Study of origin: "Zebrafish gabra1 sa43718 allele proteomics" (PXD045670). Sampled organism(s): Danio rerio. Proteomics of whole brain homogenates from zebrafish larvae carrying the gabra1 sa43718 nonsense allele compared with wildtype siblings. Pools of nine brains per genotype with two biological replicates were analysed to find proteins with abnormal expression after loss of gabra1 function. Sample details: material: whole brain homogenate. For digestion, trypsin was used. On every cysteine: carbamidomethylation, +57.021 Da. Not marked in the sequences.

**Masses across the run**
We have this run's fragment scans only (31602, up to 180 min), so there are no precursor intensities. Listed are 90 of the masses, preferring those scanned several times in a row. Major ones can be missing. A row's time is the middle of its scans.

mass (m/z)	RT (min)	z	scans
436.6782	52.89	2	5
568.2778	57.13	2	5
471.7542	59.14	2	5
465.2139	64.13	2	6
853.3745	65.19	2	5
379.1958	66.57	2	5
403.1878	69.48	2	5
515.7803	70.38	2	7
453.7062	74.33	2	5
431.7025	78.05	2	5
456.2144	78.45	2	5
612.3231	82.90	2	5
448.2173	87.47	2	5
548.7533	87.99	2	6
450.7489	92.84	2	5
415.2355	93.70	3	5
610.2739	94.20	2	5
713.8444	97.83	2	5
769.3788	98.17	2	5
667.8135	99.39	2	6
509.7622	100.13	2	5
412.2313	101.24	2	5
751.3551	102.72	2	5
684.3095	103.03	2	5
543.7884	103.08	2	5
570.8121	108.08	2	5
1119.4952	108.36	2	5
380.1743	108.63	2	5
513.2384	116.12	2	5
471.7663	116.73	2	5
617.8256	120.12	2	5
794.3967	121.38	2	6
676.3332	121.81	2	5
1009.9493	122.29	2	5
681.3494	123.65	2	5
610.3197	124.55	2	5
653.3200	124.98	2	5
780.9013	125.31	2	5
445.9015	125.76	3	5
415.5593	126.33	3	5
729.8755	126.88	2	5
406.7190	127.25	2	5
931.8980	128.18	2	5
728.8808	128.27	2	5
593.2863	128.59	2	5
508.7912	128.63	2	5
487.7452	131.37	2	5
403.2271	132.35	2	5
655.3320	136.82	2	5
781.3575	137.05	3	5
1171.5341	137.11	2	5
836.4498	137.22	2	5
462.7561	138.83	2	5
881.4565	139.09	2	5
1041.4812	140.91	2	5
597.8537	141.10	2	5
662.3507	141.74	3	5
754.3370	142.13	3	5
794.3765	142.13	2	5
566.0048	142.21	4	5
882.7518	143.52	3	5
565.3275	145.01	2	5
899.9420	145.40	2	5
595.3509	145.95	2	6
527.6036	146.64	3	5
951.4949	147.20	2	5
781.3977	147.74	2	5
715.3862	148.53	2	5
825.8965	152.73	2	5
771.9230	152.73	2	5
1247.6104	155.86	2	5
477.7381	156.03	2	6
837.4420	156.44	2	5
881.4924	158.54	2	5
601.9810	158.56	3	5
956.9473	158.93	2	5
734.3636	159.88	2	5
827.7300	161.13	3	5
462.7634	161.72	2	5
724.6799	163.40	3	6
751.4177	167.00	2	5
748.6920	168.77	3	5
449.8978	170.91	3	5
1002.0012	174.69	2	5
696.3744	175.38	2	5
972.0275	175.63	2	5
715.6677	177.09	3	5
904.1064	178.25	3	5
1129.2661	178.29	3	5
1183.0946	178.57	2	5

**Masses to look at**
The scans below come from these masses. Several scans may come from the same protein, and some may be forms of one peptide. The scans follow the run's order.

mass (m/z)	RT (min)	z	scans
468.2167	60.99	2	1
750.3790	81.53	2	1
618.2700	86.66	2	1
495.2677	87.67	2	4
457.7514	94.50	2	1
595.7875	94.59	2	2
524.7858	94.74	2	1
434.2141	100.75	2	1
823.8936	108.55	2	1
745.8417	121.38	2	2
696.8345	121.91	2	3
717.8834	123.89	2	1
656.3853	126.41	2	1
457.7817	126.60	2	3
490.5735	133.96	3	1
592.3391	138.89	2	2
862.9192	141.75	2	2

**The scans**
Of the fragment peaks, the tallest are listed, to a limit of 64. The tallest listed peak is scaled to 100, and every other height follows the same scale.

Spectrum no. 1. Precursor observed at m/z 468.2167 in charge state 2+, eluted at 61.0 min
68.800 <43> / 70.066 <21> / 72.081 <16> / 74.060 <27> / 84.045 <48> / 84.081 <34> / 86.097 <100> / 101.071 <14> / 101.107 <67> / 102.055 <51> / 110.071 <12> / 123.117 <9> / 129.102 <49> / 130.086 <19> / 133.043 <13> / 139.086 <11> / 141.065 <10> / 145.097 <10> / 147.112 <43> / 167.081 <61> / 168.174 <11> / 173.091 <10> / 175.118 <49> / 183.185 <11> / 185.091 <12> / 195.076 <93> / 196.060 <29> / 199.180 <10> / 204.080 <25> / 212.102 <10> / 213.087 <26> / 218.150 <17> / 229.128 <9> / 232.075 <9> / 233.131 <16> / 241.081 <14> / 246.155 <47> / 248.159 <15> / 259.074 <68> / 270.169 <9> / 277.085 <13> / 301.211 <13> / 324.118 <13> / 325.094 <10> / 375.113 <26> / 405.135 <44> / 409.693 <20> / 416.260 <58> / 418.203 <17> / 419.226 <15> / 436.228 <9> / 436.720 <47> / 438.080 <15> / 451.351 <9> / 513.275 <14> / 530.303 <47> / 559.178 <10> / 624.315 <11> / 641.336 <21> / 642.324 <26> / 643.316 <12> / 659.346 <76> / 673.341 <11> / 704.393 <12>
Match: EM(ox)ENGLAR
Match confidence: very high
Peak annotations:
y1: 175.118
y2: 246.155
y4: 416.260
y5: 530.303
y6: 659.346
b2: 277.085
y2-NH3: 229.128
y5-NH3: 513.275
y6-H2O: 641.336
y6-NH3: 642.324
b2-CH4SO: 213.087
b2-H2O: 259.074
b5-H2O: 559.178
a1: 102.055
Imm-E-H2O: 84.045
Imm-L/I: 86.097

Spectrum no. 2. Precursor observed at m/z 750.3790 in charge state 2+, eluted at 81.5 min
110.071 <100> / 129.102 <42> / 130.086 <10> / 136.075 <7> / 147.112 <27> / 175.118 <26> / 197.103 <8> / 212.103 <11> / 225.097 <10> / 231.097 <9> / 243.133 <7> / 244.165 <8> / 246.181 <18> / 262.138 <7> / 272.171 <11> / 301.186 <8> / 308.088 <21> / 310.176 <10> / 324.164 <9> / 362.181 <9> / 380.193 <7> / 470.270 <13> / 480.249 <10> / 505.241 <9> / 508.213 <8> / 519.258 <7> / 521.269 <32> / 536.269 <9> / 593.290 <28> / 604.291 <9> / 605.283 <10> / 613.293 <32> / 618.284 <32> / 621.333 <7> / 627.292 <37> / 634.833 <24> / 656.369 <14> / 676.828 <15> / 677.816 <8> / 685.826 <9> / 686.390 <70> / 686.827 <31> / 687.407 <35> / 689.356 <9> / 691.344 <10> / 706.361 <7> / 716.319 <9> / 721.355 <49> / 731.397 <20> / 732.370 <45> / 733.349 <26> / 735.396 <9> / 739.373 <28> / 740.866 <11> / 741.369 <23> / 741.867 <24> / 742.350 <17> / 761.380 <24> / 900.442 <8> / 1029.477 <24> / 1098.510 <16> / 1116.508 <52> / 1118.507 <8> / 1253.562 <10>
Match: TEERAELAESHVK as its M+1 isotope
Match confidence: high
Peak annotations:
y1: 147.112
y2: 246.181
y4: 470.270
y11²⁺: 634.833
b2: 231.097
b6: 716.319
b8: 900.442
b9: 1029.477
b10: 1116.508
b11: 1253.562
b11²⁺: 627.292
b12²⁺: 676.828
y1-H2O: 129.102
y1-NH3: 130.086
b10-H2O: 1098.510
b11-H2O²⁺: 618.284
prec-H2O²⁺: 740.866
prec-NH3²⁺: 741.369
int(SHV): 324.164
Imm-H: 110.071
prec-NH3²⁺ 13C: 741.867

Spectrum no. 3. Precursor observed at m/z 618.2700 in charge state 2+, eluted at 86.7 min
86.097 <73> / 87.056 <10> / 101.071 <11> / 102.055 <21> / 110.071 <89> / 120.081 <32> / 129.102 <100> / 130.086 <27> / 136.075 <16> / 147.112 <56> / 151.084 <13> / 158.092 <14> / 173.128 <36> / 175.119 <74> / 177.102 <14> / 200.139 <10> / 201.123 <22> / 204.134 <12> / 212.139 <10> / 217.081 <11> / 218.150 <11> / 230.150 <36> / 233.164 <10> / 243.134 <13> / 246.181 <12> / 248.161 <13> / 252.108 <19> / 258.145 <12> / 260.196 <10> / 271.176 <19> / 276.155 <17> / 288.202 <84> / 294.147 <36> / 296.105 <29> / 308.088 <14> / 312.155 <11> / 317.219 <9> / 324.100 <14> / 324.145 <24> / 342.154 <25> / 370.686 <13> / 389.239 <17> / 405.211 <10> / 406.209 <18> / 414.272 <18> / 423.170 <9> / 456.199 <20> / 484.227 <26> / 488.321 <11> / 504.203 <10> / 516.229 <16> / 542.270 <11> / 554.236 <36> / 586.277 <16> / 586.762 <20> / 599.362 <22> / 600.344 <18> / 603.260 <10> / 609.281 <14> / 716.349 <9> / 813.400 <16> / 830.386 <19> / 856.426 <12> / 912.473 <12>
Match: GFHNIEEDM(ox)K
Match confidence: very high
Peak annotations:
y1: 147.112
y2: 294.147
y8²⁺: 516.229
b3: 342.154
b4: 456.199
y1-H2O: 129.102
y1-NH3: 130.086
y2-CH4SO: 230.150
y5-CH4SO: 603.260
y7-CH4SO: 830.386
y8-CH4SO²⁺: 484.227
b3-H2O: 324.145
a2: 177.102
Imm-L/I: 86.097
Imm-N: 87.056
Imm-E: 102.055
Imm-H: 110.071
Imm-F: 120.081

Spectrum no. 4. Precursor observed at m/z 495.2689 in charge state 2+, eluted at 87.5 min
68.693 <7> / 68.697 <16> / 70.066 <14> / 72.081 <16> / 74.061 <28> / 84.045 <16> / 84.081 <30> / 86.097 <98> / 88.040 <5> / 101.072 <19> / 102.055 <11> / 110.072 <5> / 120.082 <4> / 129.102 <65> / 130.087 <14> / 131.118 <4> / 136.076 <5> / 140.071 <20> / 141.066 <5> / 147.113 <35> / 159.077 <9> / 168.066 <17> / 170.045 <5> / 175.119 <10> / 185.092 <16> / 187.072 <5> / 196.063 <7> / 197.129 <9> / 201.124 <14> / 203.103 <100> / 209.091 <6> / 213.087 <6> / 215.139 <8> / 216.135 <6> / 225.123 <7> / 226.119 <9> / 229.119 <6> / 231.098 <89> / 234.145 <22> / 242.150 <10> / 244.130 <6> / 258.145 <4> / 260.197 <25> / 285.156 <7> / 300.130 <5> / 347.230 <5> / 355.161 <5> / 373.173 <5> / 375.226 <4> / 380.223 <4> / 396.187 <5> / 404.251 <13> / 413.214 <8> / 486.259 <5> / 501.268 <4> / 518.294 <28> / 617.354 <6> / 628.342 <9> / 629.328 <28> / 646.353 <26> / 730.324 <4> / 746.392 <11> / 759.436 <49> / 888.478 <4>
Match: TEIQNGLSK
Match confidence: very high
Peak annotations:
y1: 147.113
y2: 234.145
y3: 347.230
y4: 404.251
y5: 518.294
y6: 646.353
y7: 759.436
y7²⁺: 380.223
y8: 888.478
b2: 231.098
y1-H2O: 129.102
y1-NH3: 130.087
y2-H2O: 216.135
y5-NH3: 501.268
y6-H2O: 628.342
y6-NH3: 629.328
b2-H2O: 213.087
a1: 74.061
a2: 203.103
prec-H2O²⁺: 486.259
int(LS): 201.124
int(IQ): 242.150
int(GLS): 258.145
int(NGL): 285.156
int(QNG): 300.130
int(IQNG): 413.214
Imm-E-H2O: 84.045
Imm-K-NH3: 84.081
Imm-L/I: 86.097
Imm-Q: 101.072
Imm-E: 102.055

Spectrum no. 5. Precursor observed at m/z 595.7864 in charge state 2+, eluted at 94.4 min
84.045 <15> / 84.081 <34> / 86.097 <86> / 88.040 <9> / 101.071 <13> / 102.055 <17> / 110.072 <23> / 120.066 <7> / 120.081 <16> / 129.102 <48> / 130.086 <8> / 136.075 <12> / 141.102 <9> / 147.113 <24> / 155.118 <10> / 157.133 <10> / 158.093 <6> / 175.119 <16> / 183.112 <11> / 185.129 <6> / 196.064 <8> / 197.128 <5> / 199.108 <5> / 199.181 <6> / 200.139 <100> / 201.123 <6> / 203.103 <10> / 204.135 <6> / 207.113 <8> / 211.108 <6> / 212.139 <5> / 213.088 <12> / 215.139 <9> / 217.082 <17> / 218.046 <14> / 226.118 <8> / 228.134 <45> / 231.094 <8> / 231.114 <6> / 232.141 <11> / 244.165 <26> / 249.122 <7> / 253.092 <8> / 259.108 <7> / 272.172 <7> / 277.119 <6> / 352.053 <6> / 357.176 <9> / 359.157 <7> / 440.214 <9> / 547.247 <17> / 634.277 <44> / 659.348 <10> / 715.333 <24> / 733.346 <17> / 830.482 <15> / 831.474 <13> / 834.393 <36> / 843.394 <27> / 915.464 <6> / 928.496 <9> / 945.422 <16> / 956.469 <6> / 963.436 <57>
Match: NIETVSGEEGR
Match confidence: very high
Peak annotations:
y1: 175.119
y2: 232.141
y5: 547.247
y6: 634.277
y7: 733.346
y8: 834.393
y9: 963.436
b2: 228.134
b3: 357.176
y1-NH3: 158.093
y7-H2O: 715.333
y9-H2O: 945.422
b2-NH3: 211.108
b4-H2O: 440.214
a2: 200.139
int(TV-H2O): 183.112
int(TV): 201.123
Imm-E-H2O: 84.045
Imm-L/I: 86.097
Imm-E: 102.055

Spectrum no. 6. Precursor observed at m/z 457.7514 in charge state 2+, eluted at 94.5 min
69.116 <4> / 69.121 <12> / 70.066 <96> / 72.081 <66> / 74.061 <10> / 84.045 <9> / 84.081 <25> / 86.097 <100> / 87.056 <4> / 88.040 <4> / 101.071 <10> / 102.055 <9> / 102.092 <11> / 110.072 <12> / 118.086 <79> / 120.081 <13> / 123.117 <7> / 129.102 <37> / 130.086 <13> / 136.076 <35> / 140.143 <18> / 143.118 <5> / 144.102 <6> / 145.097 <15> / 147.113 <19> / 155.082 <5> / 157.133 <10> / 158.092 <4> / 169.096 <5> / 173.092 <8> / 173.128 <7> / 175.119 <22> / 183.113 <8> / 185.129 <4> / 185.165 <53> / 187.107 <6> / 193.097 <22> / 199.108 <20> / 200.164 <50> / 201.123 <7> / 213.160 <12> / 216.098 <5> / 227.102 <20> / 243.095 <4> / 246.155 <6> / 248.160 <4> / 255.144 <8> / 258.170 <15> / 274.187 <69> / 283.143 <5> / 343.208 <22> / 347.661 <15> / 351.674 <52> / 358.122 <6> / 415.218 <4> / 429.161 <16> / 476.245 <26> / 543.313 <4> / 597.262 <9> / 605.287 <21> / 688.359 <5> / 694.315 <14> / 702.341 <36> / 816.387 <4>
Match: LVPESDVR
Match confidence: very high
Peak annotations:
y1: 175.119
y2: 274.187
y4: 476.245
y5: 605.287
y6: 702.341
y6²⁺: 351.674
b2: 213.160
y1-NH3: 158.092
a2: 185.165
int(PE-CO): 199.108
int(PE): 227.102
int(PESD): 429.161
Imm-P: 70.066
Imm-V: 72.081
Imm-E-H2O: 84.045
Imm-L/I: 86.097
Imm-D: 88.040
Imm-E: 102.055

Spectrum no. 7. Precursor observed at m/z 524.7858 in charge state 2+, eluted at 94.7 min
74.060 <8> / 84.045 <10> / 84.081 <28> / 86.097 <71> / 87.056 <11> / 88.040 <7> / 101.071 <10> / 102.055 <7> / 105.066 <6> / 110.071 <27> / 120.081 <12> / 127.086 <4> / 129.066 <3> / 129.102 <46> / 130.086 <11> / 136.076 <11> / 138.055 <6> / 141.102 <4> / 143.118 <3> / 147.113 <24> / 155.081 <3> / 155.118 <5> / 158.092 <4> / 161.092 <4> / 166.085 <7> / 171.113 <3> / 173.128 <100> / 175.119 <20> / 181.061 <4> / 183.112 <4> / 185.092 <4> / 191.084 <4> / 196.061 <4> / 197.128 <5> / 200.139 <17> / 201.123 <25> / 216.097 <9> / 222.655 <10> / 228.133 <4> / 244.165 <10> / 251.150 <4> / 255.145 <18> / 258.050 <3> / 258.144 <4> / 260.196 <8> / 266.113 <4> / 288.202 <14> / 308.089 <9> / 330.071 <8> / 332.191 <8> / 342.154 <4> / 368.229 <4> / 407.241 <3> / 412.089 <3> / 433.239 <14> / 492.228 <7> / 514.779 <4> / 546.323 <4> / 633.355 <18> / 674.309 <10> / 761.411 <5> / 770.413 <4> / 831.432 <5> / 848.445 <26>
Match: SISQSITGQK
Match confidence: very high
Peak annotations:
y1: 147.113
y3: 332.191
y4: 433.239
y5: 546.323
y6: 633.355
y7: 761.411
y8: 848.445
b2: 201.123
y1-H2O: 129.102
y1-NH3: 130.086
y2-NH3: 258.144
b2-H2O: 183.112
a2: 173.128
int(SQ): 216.097
Imm-T: 74.060
Imm-Q-NH3: 84.045
Imm-K-NH3: 84.081
Imm-L/I: 86.097
Imm-Q: 101.071

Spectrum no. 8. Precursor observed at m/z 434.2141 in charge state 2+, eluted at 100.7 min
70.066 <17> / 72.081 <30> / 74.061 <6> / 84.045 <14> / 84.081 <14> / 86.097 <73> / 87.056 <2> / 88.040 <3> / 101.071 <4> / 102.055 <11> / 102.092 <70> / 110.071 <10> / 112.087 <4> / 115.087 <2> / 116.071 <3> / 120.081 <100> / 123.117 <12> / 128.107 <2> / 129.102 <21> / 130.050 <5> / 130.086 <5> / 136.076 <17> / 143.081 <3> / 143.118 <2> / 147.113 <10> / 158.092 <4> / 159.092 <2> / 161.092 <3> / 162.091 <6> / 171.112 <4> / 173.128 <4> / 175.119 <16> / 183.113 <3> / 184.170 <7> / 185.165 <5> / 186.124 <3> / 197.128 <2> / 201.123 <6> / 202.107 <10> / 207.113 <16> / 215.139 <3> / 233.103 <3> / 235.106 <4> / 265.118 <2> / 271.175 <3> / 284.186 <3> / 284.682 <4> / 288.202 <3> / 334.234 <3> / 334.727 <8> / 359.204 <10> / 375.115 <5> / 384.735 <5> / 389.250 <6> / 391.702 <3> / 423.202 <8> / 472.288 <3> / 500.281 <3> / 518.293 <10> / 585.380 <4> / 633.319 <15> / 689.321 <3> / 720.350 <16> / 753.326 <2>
Match: FSDETLR
Match confidence: very high
Peak annotations:
y1: 175.119
y2: 288.202
y3: 389.250
y4: 518.293
y5: 633.319
y6: 720.350
b2: 235.106
y1-NH3: 158.092
y2-NH3: 271.175
y4-H2O: 500.281
a2: 207.113
int(TL-H2O): 197.128
int(TL): 215.139
Imm-T: 74.061
Imm-E-H2O: 84.045
Imm-L/I: 86.097
Imm-D: 88.040
Imm-E: 102.055
Imm-R-NH3: 112.087
Imm-F: 120.081

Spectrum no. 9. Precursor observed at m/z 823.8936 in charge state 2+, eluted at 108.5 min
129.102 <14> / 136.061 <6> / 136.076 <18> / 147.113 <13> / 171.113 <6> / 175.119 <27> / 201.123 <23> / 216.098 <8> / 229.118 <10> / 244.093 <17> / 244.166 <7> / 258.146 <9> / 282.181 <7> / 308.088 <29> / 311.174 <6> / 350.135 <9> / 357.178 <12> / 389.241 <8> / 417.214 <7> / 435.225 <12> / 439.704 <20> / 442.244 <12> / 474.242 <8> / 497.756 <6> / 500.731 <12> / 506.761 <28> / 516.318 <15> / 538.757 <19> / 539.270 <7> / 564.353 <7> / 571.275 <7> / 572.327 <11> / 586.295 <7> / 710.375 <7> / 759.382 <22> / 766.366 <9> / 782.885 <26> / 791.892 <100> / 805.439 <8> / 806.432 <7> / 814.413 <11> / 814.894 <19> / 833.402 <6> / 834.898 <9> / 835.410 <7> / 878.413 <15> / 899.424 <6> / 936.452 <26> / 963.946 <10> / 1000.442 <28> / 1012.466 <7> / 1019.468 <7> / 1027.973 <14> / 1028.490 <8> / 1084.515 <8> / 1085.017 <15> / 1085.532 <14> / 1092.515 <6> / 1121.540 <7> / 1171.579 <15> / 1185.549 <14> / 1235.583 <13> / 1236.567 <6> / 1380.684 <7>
Match: ENIVDEPVDM(ox)SARR
Match confidence: moderate
Peak annotations:
y1: 175.119
y8²⁺: 474.242
y9²⁺: 538.757
y13²⁺: 759.382
b2: 244.093
b3: 357.178
b5: 571.275
y5-CH4SO: 572.327
y7-NH3: 833.402
y8-CH4SO²⁺: 442.244
y9-CH4SO²⁺: 506.761
a2: 216.098
prec-CH4SO²⁺: 791.892
prec-H2O²⁺: 814.894

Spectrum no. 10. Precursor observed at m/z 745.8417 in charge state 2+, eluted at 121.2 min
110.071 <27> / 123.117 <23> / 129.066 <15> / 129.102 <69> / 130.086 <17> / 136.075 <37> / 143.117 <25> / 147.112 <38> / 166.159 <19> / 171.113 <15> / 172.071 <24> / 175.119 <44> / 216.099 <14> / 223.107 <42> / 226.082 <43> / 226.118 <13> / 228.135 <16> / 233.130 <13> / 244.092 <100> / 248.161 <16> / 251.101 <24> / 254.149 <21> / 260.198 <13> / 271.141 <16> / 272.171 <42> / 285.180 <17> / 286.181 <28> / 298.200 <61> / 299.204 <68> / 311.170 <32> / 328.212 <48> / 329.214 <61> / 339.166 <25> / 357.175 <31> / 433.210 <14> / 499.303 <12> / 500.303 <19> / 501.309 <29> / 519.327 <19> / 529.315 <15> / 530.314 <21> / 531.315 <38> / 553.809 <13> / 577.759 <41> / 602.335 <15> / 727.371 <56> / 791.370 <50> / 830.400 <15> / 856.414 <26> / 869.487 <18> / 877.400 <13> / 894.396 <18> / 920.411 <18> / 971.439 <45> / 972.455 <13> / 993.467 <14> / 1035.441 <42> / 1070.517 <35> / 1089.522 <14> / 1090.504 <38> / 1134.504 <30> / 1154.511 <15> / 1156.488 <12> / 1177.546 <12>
Match: ENIVDEPVDM(ox)SAR
Match confidence: very high
Peak annotations:
y1: 175.119
y7: 791.370
y8: 920.411
y9: 1035.441
y10: 1134.504
b2: 244.092
b3: 357.175
y7-CH4SO: 727.371
y8-CH4SO: 856.414
y9-CH4SO: 971.439
b2-H2O: 226.082
b3-H2O: 339.166
a2: 216.099

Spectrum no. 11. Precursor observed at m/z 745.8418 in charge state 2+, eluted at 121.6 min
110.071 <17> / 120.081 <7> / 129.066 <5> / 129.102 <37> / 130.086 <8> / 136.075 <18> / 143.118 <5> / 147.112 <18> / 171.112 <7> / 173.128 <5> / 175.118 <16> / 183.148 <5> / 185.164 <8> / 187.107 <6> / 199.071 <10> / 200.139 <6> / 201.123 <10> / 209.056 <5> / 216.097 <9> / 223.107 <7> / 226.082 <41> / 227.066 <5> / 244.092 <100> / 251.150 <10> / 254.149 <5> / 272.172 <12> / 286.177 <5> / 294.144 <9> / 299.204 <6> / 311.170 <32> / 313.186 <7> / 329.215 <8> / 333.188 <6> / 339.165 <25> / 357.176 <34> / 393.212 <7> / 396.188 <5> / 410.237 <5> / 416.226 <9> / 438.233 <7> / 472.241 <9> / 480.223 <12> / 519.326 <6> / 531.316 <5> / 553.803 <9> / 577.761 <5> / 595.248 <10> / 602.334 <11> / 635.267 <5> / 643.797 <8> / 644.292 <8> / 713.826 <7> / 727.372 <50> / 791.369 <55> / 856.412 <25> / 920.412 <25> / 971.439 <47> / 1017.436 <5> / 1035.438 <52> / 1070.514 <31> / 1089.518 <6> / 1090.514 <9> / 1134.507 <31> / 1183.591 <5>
Same precursor as scan 10 and at about the same time. Shared peaks include scan 10's b2, b3, y1, y7, y8, y9 and y10.
Match: ENIVDEPVDM(ox)SAR
Match confidence: very high
Peak annotations:
y1: 175.118
y3: 333.188
y4: 480.223
y5: 595.248
y7: 791.369
y7²⁺: 396.188
y8: 920.412
y9: 1035.438
y10: 1134.507
b2: 244.092
b3: 357.176
y4-CH4SO: 416.226
y7-CH4SO: 727.372
y8-CH4SO: 856.412
y9-CH4SO: 971.439
y9-H2O: 1017.436
y10-CH4SO: 1070.514
y11-CH4SO: 1183.591
b2-H2O: 226.082
b2-NH3: 227.066
b3-H2O: 339.165
b4-H2O: 438.233
a2: 216.097

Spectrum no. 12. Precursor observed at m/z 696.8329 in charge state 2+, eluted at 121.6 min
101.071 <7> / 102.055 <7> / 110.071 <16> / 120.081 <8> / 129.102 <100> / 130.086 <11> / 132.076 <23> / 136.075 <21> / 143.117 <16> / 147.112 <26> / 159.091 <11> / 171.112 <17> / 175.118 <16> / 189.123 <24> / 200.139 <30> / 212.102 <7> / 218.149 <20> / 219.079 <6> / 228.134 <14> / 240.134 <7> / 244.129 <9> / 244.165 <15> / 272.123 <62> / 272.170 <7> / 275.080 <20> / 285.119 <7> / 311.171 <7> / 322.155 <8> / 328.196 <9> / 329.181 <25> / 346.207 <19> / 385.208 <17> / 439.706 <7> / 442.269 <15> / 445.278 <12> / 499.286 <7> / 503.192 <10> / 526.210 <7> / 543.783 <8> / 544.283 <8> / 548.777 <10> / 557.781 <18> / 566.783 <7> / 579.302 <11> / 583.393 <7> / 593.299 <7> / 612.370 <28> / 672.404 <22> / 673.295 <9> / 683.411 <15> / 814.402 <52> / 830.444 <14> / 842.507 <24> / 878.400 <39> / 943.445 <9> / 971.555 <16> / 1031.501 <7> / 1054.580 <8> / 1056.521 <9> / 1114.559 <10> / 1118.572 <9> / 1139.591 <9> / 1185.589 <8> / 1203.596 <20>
Match: NCM(ox)EGINLVQAK
Match confidence: very high
Peak annotations:
y1: 147.112
y2: 218.149
y3: 346.207
y4: 445.278
y6: 672.404
y8: 842.507
y9: 971.555
y10: 1118.572
b2: 275.080
y1-H2O: 129.102
y1-NH3: 130.086
y2-H2O: 200.139
y3-NH3: 329.181
y6-NH3²⁺: 328.196
y10-CH4SO: 1054.580
Imm-Q: 101.071
Imm-E: 102.055

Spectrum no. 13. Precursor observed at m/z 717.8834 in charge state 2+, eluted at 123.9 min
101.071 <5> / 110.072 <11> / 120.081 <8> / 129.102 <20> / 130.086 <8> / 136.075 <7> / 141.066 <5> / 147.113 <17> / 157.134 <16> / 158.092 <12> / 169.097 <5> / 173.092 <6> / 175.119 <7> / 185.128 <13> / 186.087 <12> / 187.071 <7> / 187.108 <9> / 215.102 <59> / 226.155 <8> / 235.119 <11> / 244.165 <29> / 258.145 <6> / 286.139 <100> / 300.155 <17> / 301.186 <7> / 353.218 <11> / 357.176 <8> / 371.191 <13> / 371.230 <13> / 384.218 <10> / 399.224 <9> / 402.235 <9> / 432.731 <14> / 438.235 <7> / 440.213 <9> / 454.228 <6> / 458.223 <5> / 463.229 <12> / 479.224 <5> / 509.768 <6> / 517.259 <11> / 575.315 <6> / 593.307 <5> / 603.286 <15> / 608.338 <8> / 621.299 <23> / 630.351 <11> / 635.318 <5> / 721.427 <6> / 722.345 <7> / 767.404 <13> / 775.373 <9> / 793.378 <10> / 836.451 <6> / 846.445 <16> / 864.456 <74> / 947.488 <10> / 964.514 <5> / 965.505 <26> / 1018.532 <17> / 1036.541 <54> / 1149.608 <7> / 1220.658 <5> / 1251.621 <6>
Match: VDAIATPHLDGTPK
Match confidence: very high
Peak annotations:
y1: 147.113
y2: 244.165
y4: 402.235
y5: 517.259
y6: 630.351
y7: 767.404
y8: 864.456
y8²⁺: 432.731
y9: 965.505
y10: 1036.541
y11²⁺: 575.315
y12: 1220.658
b2: 215.102
b3: 286.139
b4: 399.224
y1-H2O: 129.102
y1-NH3: 130.086
y2-H2O: 226.155
y8-H2O: 846.445
y9-H2O: 947.488
y10-H2O: 1018.532
y10-H2O²⁺: 509.768
a2: 187.108
a3: 258.145
a4: 371.230
int(AI-CO): 157.134
int(AT): 173.092
int(AI): 185.128
int(DA): 187.071
int(PH): 235.119
int(DAI): 300.155
int(DAIA): 371.191
int(PHLD): 463.229
int(PHLDGT): 621.299
Imm-H: 110.072

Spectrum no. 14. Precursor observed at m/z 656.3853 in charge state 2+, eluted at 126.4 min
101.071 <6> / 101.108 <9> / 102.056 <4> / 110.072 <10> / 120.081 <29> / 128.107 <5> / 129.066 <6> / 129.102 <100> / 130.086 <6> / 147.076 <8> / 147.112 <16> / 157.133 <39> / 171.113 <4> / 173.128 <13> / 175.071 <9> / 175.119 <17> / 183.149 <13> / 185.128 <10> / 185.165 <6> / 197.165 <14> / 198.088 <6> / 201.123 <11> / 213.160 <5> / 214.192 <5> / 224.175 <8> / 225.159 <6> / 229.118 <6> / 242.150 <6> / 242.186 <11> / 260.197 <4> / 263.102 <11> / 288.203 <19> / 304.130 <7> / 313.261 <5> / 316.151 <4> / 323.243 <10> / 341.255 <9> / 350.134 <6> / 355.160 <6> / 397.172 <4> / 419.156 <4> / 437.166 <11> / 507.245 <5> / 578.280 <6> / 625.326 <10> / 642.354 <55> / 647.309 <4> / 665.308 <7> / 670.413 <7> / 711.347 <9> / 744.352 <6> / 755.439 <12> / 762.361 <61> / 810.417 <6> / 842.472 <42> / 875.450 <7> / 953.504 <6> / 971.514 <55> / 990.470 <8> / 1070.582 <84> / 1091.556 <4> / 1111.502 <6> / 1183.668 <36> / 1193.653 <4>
Match: KLVESLPQEIR
Match confidence: very high
Peak annotations:
y1: 175.119
y2: 288.203
y5: 642.354
y6: 755.439
y7: 842.472
y8: 971.514
y9: 1070.582
y10: 1183.668
b2: 242.186
b3: 341.255
b6: 670.413
y5-NH3: 625.326
y8-H2O: 953.504
b2-H2O: 224.175
b2-NH3: 225.159
b3-H2O: 323.243
a1: 101.108
a2: 214.192
a3: 313.261
int(SL-CO): 173.128
int(LV-CO): 185.165
int(SL): 201.123
int(LV): 213.160
int(VE): 229.118
int(VES): 316.151
int(PQE): 355.160
Imm-Q: 101.071
Imm-E: 102.056

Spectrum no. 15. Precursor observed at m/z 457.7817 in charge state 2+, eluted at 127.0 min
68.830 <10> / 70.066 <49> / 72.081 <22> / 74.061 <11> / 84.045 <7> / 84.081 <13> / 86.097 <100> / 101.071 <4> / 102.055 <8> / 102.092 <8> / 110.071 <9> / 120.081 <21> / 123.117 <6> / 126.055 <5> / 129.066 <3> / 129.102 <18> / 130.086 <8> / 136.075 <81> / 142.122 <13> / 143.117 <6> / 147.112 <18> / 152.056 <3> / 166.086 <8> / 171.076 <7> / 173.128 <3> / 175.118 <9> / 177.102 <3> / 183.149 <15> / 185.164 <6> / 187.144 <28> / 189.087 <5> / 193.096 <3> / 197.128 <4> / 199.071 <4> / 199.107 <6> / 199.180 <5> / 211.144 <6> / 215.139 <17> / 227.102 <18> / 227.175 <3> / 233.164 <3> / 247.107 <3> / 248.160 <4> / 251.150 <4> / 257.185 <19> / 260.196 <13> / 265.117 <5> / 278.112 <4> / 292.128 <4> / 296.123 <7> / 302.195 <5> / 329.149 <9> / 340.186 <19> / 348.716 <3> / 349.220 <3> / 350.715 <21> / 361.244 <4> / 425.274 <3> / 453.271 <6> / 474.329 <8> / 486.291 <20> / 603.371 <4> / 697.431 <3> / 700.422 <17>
Match: ITPELLTK
Match confidence: very high
Peak annotations:
y1: 147.112
y2: 248.160
y3: 361.244
y4: 474.329
y5: 603.371
y6: 700.422
y6²⁺: 350.715
b2: 215.139
y1-H2O: 129.102
y1-NH3: 130.086
b2-H2O: 197.128
a2: 187.144
int(PEL): 340.186
int(PELL): 453.271
Imm-P: 70.066
Imm-T: 74.061
Imm-E-H2O: 84.045
Imm-K-NH3: 84.081
Imm-L/I: 86.097
Imm-E: 102.055

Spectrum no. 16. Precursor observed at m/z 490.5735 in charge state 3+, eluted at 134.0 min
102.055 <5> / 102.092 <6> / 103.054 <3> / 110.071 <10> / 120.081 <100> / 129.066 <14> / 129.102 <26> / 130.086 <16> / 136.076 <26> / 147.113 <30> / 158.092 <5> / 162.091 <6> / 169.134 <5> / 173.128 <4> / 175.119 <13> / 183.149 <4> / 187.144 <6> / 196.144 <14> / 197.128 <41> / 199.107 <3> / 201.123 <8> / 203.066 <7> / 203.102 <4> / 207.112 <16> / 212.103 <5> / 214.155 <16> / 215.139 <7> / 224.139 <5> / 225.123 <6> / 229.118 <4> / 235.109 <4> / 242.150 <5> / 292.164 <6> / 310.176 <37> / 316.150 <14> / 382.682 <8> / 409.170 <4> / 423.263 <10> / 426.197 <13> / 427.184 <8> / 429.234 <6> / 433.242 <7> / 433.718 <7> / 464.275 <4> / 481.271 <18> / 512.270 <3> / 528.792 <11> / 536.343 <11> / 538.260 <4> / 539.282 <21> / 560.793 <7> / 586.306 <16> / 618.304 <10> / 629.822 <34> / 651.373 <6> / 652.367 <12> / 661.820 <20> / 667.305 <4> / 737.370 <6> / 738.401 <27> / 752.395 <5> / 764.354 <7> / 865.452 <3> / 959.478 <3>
Match: FSDETLRDIM(ox)AR
Match confidence: high
Peak annotations:
y1: 175.119
y9²⁺: 560.793
y10²⁺: 618.304
y11²⁺: 661.820
b2: 235.109
y1-NH3: 158.092
y9-CH4SO²⁺: 528.792
y10-CH4SO²⁺: 586.306
y11-CH4SO²⁺: 629.822
a2: 207.112
Imm-E: 102.055
Imm-F: 120.081

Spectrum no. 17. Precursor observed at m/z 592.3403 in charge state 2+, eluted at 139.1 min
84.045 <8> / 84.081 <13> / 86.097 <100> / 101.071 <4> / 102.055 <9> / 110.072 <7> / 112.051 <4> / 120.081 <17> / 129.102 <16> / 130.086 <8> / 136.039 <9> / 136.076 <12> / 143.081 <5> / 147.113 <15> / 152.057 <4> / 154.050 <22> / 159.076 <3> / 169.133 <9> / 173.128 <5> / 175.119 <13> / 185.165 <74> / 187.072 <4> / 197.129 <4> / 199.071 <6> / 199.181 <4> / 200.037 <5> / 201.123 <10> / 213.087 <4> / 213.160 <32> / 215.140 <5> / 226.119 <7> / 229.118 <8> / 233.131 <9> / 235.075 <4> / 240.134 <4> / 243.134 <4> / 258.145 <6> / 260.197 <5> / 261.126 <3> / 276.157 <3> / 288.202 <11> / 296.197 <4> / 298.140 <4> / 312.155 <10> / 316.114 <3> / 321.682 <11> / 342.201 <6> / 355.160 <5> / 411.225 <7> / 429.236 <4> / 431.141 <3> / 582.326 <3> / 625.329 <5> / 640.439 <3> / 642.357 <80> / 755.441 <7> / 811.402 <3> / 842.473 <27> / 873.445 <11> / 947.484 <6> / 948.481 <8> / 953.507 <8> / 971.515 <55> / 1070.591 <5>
Relative to scan 14, the neutral mass is about 128.09 Da lighter. The peaks in common include that scan's y1, y2, y5, y6, y7, y8 and y9. Shifted by that mass: that scan's b3 to 213.160 (b2 here).
Match: LVESLPQEIR
Match confidence: very high
Peak annotations:
y1: 175.119
y2: 288.202
y5: 642.357
y5²⁺: 321.682
y6: 755.441
y7: 842.473
y8: 971.515
y9: 1070.591
b2: 213.160
b3: 342.201
b4: 429.236
y5-NH3: 625.329
y8-H2O: 953.507
b4-H2O: 411.225
a2: 185.165
int(SL-CO): 173.128
int(SL): 201.123
int(EI-CO): 215.140
int(PQ): 226.119
int(VE): 229.118
int(EI): 243.134
int(PQE): 355.160
Imm-E-H2O: 84.045
Imm-L/I: 86.097
Imm-Q: 101.071
Imm-E: 102.055

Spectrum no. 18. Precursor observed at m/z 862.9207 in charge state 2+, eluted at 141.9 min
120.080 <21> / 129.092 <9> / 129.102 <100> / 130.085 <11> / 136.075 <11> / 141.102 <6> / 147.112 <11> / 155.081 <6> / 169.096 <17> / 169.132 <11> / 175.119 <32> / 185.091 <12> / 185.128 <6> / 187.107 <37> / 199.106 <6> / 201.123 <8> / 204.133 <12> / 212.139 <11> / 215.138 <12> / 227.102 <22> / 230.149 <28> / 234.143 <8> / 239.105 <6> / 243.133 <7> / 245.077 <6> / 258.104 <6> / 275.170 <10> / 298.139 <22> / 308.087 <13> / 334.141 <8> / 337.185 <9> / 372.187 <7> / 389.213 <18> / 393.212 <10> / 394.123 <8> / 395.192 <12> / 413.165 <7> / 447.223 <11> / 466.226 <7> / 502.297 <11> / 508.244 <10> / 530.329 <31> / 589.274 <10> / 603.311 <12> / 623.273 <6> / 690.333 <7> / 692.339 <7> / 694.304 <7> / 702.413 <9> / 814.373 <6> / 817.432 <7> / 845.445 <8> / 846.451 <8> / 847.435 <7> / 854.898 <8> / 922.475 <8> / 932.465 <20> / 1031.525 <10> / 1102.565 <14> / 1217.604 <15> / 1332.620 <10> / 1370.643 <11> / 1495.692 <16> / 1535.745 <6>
Match: TKYDDAVDDLSLNAGK
Match confidence: very high
Peak annotations:
y1: 147.112
y2: 204.133
y3: 275.170
y4: 389.213
y5: 502.297
y7: 702.413
y8: 817.432
y9: 932.465
y10: 1031.525
y11: 1102.565
y12: 1217.604
y13: 1332.620
y14: 1495.692
b2: 230.149
b3: 393.212
b4: 508.244
b5: 623.273
b6: 694.304
y1-H2O: 129.102
y1-NH3: 130.085
y2-NH3: 187.107
y4-NH3: 372.187
b2-H2O: 212.139
int(YDD): 394.123
Imm-Y: 136.075

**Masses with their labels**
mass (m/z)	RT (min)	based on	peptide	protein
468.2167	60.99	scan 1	EM(ox)ENGLAR	hk1
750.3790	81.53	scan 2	TEERAELAESHVK as its M+1 isotope	-
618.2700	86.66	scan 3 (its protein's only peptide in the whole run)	GFHNIEEDM(ox)K	casq1b (rests on one peptide)
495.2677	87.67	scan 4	TEIQNGLSK	hk1
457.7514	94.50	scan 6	LVPESDVR	hk1
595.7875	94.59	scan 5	NIETVSGEEGR	hk1
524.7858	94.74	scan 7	SISQSITGQK	gatad2b
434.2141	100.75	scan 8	FSDETLR	hk1
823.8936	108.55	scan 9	ENIVDEPVDM(ox)SARR (uncertain)	gatad2b, if the peptide is right
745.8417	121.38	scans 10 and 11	ENIVDEPVDM(ox)SAR	gatad2b
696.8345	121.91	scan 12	NCM(ox)EGINLVQAK	mrpl12
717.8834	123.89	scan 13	VDAIATPHLDGTPK	mrpl12
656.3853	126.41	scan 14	KLVESLPQEIR	mrpl12
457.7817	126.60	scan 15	ITPELLTK	hk1
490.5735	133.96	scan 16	FSDETLRDIM(ox)AR	hk1
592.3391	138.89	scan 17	LVESLPQEIR	mrpl12
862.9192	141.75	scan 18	TKYDDAVDDLSLNAGK	hk1

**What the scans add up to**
- Scans 1, 4, 5, 6, 8, 15, 16 and 18: 8 peptides of hexokinase (hk1, Q7ZUM3). These scans cover residues 31-42, 46-53, 324-331, 434-441, 493-501, 692-702 and 723-738 of its 918 residues.
- Scans 7, 10 and 11: 2 peptides of Transcriptional repressor p66-beta (gatad2b, A0A8M1N9R4). These scans cover residues 104-116 and 636-645 of its 645 residues. Scan 9 may belong here too.
- Scans 12, 13, 14 and 17: 4 peptides of Large ribosomal subunit protein bL12m (mrpl12, X1WHQ5). These scans cover residues 43-56 and 152-174 of its 199 residues.